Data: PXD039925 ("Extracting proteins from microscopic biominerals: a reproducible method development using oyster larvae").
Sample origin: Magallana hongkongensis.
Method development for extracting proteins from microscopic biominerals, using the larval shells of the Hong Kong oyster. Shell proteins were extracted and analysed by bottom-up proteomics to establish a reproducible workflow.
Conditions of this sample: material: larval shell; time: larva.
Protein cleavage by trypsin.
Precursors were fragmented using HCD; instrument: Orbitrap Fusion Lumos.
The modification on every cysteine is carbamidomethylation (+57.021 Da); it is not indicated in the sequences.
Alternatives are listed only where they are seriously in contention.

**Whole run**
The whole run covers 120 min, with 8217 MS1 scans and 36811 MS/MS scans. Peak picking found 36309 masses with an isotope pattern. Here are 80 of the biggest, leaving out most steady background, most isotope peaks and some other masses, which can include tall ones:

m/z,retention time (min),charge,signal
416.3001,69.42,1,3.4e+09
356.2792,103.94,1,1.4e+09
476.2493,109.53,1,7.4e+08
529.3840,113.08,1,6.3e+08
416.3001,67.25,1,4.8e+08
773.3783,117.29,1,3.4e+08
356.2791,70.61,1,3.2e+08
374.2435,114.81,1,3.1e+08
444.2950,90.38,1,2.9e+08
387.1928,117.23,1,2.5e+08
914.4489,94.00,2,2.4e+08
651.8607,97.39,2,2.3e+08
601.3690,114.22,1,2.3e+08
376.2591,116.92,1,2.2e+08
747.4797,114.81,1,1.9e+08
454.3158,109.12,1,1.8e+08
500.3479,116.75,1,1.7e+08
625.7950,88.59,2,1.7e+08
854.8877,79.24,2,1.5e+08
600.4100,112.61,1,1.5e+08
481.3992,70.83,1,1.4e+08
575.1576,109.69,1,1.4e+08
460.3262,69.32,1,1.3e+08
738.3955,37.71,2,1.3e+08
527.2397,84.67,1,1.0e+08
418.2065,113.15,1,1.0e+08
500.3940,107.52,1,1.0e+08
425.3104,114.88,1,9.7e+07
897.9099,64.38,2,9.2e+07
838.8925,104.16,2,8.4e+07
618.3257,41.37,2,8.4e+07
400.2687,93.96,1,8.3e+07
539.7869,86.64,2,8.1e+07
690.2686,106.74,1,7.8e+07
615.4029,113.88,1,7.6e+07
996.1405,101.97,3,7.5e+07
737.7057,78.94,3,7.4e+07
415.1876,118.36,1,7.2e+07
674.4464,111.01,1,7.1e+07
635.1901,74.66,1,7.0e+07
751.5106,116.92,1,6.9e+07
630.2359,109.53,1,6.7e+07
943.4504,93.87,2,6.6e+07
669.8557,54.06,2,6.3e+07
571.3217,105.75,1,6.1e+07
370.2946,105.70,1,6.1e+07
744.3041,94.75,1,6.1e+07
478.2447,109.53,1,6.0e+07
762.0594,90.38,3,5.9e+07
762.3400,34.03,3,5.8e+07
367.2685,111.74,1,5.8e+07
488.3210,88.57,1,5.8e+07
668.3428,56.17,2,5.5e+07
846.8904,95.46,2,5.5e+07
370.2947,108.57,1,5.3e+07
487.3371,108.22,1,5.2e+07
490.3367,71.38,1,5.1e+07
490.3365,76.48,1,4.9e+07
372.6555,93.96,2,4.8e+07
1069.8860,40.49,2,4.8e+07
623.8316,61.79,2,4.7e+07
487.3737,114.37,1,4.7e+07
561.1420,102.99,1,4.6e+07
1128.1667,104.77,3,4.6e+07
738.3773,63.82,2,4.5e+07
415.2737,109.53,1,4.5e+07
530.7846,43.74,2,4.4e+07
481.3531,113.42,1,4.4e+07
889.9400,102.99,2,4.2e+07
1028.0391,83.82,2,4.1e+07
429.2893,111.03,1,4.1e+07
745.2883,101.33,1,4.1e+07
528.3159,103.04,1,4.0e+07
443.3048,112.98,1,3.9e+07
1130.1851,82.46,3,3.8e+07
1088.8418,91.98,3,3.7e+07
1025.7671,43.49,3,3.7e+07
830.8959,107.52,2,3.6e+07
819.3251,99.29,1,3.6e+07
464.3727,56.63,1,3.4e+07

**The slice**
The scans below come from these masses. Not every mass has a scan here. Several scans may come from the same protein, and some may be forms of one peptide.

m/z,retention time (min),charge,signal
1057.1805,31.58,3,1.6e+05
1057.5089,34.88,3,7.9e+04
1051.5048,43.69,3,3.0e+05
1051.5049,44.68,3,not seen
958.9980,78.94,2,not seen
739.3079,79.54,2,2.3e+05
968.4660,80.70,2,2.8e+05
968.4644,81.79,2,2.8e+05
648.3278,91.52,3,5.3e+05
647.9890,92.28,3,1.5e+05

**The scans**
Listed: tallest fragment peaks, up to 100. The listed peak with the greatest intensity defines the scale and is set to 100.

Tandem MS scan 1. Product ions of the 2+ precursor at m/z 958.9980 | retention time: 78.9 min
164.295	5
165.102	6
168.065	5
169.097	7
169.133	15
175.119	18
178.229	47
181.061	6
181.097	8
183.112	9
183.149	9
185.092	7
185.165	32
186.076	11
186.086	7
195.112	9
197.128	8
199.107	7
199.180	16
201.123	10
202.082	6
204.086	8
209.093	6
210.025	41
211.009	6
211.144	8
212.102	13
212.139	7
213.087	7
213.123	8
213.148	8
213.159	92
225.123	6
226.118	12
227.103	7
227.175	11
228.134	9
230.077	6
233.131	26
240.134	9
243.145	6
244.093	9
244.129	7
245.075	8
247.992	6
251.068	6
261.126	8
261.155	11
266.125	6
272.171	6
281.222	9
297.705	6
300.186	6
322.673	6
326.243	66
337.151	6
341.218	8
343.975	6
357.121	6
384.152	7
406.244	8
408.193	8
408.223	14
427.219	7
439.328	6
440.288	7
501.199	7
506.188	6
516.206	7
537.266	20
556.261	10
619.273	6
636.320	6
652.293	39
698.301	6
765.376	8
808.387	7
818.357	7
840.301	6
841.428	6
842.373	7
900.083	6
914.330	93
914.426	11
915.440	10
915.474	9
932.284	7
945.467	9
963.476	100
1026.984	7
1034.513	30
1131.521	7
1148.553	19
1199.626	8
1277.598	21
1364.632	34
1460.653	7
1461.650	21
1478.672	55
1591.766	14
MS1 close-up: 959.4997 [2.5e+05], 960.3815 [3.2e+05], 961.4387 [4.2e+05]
Sequence: LVLINSENAPTIDEFNK
Match confidence: firm, 99%
Interpreted peaks:
169.097,AP internal
181.097,PT-H2O internal
185.165,a2
186.086,NA internal
199.107,PT internal
199.180,LI-CO internal
202.082,NS internal
213.159,b2
227.175,LI internal
228.134,IN internal
243.145,y2-H2O
244.093,EN internal
244.129,y2-NH3
245.075,DE internal
261.155,y2
326.243,b3
341.218,LIN internal
408.223,y3
427.219,PTID internal
439.328,b4
440.288,VLIN internal
506.188,DEFN internal
537.266,y4
556.261,PTIDE internal
652.293,y5
765.376,y6
945.467,y8-H2O
963.476,y8
1034.513,y9
1131.521,y10-NH3
1148.553,y10
1277.598,y11
1364.632,y12
1460.653,y13-H2O
1461.650,y13-NH3
1478.672,y13
1591.766,y14

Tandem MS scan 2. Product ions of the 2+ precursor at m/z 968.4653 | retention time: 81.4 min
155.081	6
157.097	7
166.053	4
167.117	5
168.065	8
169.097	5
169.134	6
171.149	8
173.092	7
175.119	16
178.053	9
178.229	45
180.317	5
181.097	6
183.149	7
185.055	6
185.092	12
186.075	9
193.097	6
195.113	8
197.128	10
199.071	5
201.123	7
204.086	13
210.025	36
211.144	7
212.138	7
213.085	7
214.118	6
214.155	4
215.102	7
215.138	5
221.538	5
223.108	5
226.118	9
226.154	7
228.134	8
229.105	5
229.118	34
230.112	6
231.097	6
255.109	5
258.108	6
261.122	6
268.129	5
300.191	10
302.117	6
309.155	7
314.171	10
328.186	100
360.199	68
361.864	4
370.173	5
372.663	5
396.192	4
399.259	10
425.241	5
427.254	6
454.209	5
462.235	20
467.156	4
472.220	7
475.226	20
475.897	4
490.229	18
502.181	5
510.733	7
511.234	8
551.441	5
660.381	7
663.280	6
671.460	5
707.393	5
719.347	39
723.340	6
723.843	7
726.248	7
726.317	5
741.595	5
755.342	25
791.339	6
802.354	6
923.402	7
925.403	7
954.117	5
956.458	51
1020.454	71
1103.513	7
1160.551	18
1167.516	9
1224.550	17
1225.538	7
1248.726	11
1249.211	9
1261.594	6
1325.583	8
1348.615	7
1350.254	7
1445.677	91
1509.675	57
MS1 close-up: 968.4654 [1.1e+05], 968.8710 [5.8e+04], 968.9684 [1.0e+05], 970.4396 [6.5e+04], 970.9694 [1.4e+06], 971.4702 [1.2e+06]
Sequence: IDVVPSTGFPGM[Oxidation]PFN[Deamidated]GQR
Match confidence: firm, 98%
Interpreted peaks:
175.119,y1
201.123,a2
229.118,b2
300.191,a3
302.117,PGM[Oxidation] internal
314.171,DVV internal
328.186,b3
360.199,y3
399.259,a4
427.254,b4
475.226,y4
490.229,PSTGF internal
510.733,y9++
511.234,y9++ M+1
719.347,y6
723.340,y14-CH4SO++
723.843,y14-CH4SO++ M+1
755.342,y14++
923.402,y8
956.458,y9-CH4SO
1020.454,y9
1160.551,y11-CH4SO
1167.516,y10
1224.550,y11
1261.594,y12-CH4SO
1325.583,y12
1445.677,y14-CH4SO
1509.675,y14

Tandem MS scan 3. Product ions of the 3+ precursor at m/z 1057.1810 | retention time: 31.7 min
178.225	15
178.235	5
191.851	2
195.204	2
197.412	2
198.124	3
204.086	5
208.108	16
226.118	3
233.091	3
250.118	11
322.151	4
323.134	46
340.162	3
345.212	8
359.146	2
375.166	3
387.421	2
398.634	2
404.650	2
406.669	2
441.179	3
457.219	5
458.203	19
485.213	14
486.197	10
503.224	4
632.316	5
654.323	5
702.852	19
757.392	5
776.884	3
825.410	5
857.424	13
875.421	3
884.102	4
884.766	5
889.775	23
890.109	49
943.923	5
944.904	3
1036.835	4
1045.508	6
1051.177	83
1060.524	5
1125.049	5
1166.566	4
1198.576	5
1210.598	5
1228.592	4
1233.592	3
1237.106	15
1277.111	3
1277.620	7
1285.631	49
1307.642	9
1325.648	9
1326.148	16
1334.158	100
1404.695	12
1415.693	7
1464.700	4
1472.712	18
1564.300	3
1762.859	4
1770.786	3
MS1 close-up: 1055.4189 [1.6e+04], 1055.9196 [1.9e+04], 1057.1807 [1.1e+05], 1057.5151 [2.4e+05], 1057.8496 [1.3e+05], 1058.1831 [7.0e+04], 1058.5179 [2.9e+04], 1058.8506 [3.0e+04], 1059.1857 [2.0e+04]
Sequence: QPNYPPPQQNSRPNFPPPQNNPTQQQR
Match confidence: good, 90%
Interpreted peaks:
198.124,a2
208.108,b2-H2O
226.118,b2
322.151,b3-H2O
323.134,b3-NH3
340.162,b3
375.166,PNY internal
485.213,b4-H2O
486.197,b4-NH3
503.224,b4
654.323,y11++
702.852,y12++
757.392,y6
1051.177,precursor-H2O+++
1060.524,y18++
1210.598,y10
1228.592,y21-NH3++
1237.106,y21++
1277.111,y22-NH3++
1277.620,y22-NH3++ M+1
1285.631,y22++
1307.642,y11
1325.648,y23-NH3++
1326.148,y23-NH3++ M+1
1334.158,y23++
1404.695,y12
1415.693,y24++
1472.712,y25++
1762.859,y15

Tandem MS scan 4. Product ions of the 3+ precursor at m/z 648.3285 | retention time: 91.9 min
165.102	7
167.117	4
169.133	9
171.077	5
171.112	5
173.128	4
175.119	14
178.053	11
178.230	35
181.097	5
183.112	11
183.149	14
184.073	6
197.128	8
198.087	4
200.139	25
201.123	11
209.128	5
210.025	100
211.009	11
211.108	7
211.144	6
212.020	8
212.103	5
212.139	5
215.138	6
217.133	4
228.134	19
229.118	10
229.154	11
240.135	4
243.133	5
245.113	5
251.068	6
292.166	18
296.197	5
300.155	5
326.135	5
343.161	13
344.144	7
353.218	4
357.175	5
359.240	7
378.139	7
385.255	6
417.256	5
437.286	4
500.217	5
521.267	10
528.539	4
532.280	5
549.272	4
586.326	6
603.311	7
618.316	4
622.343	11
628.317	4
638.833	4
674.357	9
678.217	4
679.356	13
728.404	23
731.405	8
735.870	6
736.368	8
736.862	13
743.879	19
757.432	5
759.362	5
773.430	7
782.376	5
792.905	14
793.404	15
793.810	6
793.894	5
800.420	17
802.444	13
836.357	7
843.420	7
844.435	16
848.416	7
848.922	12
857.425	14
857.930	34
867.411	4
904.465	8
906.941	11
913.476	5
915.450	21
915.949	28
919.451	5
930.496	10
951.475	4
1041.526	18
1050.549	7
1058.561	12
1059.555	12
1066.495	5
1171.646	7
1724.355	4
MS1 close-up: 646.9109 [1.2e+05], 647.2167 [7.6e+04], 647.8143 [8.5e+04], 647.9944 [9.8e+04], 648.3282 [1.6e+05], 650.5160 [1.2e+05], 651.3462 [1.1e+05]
Sequence: NLELGEMIHMVAADKNR picked at isotope +2
Match confidence: firm, 99%
Interpreted peaks:
175.119,y1
200.139,a2
209.128,y3++
211.108,b2-NH3
228.134,b2
357.175,b3
417.256,y3
521.267,y9++
532.280,y4
603.311,y5
674.357,y6
736.368,y13++
773.430,y7
792.905,y14++
793.404,y14++ M+1
848.416,y15-H2O++
848.922,y15-NH3++
857.425,y15++
857.930,y15++ M+1
904.465,y8
1041.526,y9
Likely also present: LNDLEDALQQAKEDLAR [z=3] - b3 343.161, y3 359.240, y6 731.405, y7 802.444, y8 930.496, y9 1058.561, y10 1171.646

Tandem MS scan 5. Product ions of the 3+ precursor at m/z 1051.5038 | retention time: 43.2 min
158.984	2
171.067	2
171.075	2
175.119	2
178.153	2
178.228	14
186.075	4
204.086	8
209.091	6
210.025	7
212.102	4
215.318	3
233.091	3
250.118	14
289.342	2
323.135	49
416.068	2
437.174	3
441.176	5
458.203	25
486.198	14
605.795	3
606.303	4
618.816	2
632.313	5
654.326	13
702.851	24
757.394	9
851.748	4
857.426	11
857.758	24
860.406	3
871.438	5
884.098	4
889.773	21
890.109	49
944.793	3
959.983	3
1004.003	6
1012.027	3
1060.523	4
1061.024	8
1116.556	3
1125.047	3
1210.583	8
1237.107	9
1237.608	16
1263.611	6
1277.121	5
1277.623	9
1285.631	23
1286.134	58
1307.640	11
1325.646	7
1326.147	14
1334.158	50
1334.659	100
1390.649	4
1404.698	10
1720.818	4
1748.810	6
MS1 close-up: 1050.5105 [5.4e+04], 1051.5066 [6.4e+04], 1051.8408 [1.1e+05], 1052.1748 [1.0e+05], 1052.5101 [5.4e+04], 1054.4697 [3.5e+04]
Relative to scan 3, this peptide measures about 17.03 Da lighter. Shared peaks include that scan's y11, y11++, y12, y12++, y18++, y21++, y22++ and y23++. Moved by the same mass: scan 3's b2 to 209.091, b3 to 323.135, b4 to 486.198.
Sequence: [Gln->pyro-Glu]-QPNYPPPQQNSRPNFPPPQNNPTQQQR
Match confidence: firm, 99%
Interpreted peaks:
175.119,y1
209.091,b2
323.135,b3
458.203,a4
486.198,b4
605.795,y10++
654.326,y11++
702.851,y12++
757.394,y6
871.438,y7
959.983,y16++
1060.523,y18++
1061.024,y18++ M+1
1210.583,y10
1237.107,y21++
1237.608,y21++ M+1
1277.121,y22-NH3++
1277.623,y22-NH3++ M+1
1285.631,y22++
1286.134,y22++ M+1
1307.640,y11
1325.646,y23-NH3++
1326.147,y23-NH3++ M+1
1334.158,y23++
1334.659,y23++ M+1
1390.649,b12
1404.698,y12
1720.818,a15
1748.810,b15

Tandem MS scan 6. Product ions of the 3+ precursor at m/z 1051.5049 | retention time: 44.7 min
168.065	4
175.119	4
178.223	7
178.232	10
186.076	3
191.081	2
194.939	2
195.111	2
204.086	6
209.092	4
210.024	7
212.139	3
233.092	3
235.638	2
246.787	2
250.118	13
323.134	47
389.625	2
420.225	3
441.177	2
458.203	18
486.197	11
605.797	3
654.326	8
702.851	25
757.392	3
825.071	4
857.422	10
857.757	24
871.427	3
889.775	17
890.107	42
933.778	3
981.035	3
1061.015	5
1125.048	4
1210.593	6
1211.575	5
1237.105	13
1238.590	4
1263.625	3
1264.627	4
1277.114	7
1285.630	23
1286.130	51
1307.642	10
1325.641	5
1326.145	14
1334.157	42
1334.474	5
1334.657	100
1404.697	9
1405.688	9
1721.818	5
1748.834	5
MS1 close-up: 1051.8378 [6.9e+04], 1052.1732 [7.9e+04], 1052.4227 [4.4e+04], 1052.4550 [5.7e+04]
The same precursor as scan 5. The peaks in common include scan 5's y10++, y11, y11++, y12, y12++, y21++, y22++ and y23++.
Sequence: [Gln->pyro-Glu]-QPNYPPPQQNSRPNFPPPQNNPTQQQR
Match confidence: good, 90%
Interpreted peaks:
175.119,y1
191.081,b2-H2O
209.092,b2
323.134,b3
420.225,PPPQ internal
458.203,a4
486.197,b4
605.797,y10++
654.326,y11++
702.851,y12++
757.392,y6
1210.593,y10
1237.105,y21++
1277.114,y22-NH3++
1285.630,y22++
1286.130,y22++ M+1
1307.642,y11
1325.641,y23-NH3++
1326.145,y23-NH3++ M+1
1334.157,y23++
1334.657,y23++ M+1
1404.697,y12
1405.688,y12 M+1

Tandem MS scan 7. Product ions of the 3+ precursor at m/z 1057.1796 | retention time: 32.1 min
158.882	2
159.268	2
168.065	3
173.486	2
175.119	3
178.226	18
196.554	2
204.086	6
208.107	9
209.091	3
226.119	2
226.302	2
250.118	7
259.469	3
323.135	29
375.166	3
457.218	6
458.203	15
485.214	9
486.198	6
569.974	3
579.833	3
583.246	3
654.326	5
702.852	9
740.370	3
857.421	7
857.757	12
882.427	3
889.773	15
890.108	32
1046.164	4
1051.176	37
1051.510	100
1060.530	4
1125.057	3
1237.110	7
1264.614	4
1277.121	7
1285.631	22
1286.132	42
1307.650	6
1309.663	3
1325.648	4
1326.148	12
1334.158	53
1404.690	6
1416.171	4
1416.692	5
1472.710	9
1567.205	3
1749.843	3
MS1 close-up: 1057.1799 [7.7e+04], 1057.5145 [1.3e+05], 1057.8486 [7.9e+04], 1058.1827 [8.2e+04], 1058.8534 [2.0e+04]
The same precursor as scan 3 and at about the same time. Shared peaks include scan 3's y11++, y12, y12++, y18++, y21++, y22++, y23++ and y25++.
Sequence: QPNYPPPQQNSRPNFPPPQNNPTQQQR
Match confidence: good, 90%
Interpreted peaks:
175.119,y1
208.107,b2-H2O
209.091,b2-NH3
226.119,b2
323.135,b3-NH3
375.166,PNY internal
485.214,b4-H2O
486.198,b4-NH3
583.246,b5-NH3
654.326,y11++
702.852,y12++
740.370,y6-NH3
1051.176,precursor-H2O+++
1051.510,precursor-NH3+++
1060.530,y18++
1237.110,y21++
1277.121,y22-NH3++
1285.631,y22++
1286.132,y22++ M+1
1307.650,y11
1325.648,y23-NH3++
1326.148,y23-NH3++ M+1
1334.158,y23++
1404.690,y12
1472.710,y25++

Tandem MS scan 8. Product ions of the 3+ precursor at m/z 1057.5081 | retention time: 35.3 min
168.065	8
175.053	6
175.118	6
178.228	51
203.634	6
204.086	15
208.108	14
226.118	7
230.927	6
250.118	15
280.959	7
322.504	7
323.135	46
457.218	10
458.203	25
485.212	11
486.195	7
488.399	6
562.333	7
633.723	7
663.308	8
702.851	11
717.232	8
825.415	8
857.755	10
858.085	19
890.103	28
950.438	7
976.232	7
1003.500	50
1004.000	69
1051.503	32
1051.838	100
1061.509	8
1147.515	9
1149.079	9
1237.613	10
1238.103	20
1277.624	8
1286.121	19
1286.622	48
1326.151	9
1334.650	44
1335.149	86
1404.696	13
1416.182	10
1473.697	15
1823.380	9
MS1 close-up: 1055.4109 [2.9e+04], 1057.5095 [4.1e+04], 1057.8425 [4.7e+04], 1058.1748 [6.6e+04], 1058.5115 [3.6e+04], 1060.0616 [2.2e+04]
Against scan 3, the neutral mass is about 0.98 Da heavier. The peaks in common include scan 3's b2, y12 and y12++. Moved by the same mass, divided by the ion's charge: that scan's y22++ to 1286.121, y23++ to 1334.650, y24++ to 1416.182.
Sequence: QPNYPPPQQN[Deamidated]SRPNFPPPQNNPTQQQR
Match confidence: fair, 80%
Interpreted peaks:
175.118,y1
208.108,b2-H2O
226.118,b2
323.135,b3-NH3
485.212,b4-H2O
486.195,b4-NH3
663.308,PPPQQN[Deamidated] internal
702.851,y12++
1003.500,y17++
1004.000,y17++ M+1
1051.503,precursor-H2O+++
1051.838,precursor-NH3+++
1147.515,b10-H2O
1286.121,y22++
1286.622,y22++ M+1
1334.650,y23++
1335.149,y23++ M+1
1404.696,y12
1416.182,y24++

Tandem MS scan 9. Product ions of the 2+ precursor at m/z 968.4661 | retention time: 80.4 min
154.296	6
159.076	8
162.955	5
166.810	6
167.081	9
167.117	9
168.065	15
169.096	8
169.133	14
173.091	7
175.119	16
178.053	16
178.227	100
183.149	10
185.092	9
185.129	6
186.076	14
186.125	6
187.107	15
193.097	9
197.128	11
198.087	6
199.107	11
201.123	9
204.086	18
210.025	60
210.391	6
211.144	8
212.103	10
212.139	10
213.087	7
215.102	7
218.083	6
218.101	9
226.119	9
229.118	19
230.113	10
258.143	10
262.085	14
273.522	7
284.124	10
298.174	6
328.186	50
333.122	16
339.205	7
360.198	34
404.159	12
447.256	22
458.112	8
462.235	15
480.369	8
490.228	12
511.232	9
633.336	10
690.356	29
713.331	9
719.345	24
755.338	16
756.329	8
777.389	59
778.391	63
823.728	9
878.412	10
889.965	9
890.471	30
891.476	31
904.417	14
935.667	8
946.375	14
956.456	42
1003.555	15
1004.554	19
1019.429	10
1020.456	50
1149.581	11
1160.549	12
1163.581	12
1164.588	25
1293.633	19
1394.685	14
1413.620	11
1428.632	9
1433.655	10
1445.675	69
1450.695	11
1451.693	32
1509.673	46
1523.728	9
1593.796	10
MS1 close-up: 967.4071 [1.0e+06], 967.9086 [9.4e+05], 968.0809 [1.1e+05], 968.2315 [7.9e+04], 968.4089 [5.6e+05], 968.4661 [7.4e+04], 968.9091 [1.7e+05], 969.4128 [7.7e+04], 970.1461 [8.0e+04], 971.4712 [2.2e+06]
Same precursor as scan 2. The peaks in common include that scan's b2, b3, y1, y3, y6, y9, y14 and y14++.
Sequence: IDVVPSTGFPGM[Oxidation]PFN[Deamidated]GQR
Match confidence: fair, 80%
Interpreted peaks:
175.119,y1
201.123,a2
229.118,b2
328.186,b3
360.198,y3
719.345,y6
755.338,y14++
956.456,y9-CH4SO
1020.456,y9
1160.549,y11-CH4SO
1445.675,y14-CH4SO
1509.673,y14

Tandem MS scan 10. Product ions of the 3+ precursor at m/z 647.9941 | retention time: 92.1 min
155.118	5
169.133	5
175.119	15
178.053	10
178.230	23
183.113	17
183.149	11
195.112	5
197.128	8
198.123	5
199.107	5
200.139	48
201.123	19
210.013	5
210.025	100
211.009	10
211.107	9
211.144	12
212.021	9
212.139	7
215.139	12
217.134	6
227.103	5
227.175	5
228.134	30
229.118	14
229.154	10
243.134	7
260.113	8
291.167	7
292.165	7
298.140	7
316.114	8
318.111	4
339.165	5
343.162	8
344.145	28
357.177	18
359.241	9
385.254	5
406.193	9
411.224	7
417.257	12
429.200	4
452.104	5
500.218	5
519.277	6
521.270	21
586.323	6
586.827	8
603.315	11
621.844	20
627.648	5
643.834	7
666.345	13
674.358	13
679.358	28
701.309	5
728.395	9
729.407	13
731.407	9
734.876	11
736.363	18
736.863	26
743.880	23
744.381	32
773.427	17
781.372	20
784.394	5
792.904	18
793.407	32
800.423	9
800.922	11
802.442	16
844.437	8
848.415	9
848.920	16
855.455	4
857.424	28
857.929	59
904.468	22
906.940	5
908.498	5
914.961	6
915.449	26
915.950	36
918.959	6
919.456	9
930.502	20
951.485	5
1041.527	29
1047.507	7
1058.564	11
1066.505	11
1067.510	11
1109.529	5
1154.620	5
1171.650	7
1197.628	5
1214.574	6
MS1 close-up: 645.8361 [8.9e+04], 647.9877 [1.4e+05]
Sequence: NLELGEMIHMVAADKNR picked at isotope +1
Match confidence: firm, 99%
Interpreted peaks:
175.119,y1
200.139,a2
211.107,b2-NH3
228.134,b2
318.111,GEM internal
339.165,b3-H2O
357.177,b3
417.257,y3
429.200,ELGE internal
521.270,y9++
674.358,y6
736.363,y13++
736.863,y13++ M+1
773.427,y7
784.394,y14-NH3++
792.904,y14++
793.407,y14++ M+1
848.415,y15-H2O++
848.920,y15-H2O++ M+1
857.424,y15++
857.929,y15++ M+1
904.468,y8
1041.527,y9
1154.620,y10
Likely also present: LNDLEDALQQAKEDLAR [z=3] - b3 343.162, y3 359.241, y5 603.315, y6 731.407, y7 802.442, y8 930.502, y9 1058.564, y10 1171.650

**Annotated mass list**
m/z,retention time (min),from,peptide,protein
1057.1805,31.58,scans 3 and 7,QPNYPPPQQNSRPNFPPPQNNPTQQQR,BPTI/Kunitz inhibitor domain-containing protein (A0A8W8I1V0)
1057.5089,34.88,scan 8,QPNYPPPQQN[Deamidated]SRPNFPPPQNNPTQQQR (uncertain),"BPTI/Kunitz inhibitor domain-containing protein (A0A8W8I1V0), if the peptide is right"
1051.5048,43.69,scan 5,[Gln->pyro-Glu]-QPNYPPPQQNSRPNFPPPQNNPTQQQR,BPTI/Kunitz inhibitor domain-containing protein (A0A8W8I1V0)
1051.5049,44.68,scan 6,[Gln->pyro-Glu]-QPNYPPPQQNSRPNFPPPQNNPTQQQR,BPTI/Kunitz inhibitor domain-containing protein (A0A8W8I1V0)
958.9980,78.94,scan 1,LVLINSENAPTIDEFNK,Uncharacterized protein (A0A8W8I1D4)
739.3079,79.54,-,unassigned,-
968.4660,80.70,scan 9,IDVVPSTGFPGM[Oxidation]PFN[Deamidated]GQR (uncertain),"Uncharacterized protein (A0A8W8I1D4), if the peptide is right"
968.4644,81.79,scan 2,IDVVPSTGFPGM[Oxidation]PFN[Deamidated]GQR,Uncharacterized protein (A0A8W8I1D4)
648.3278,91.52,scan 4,NLELGEMIHMVAADKNR picked at isotope +2,Uncharacterized protein (A0A8W8I1D4)
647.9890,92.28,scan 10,NLELGEMIHMVAADKNR picked at isotope +1,Uncharacterized protein (A0A8W8I1D4)

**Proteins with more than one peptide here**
- Scans 1, 2, 4 and 10: 3 peptides of Uncharacterized protein (A0A8W8I1D4, Magallana gigas). These scans cover residues 364-380, 396-413 and 440-456 of its 556 residues. Scan 9 may belong here too.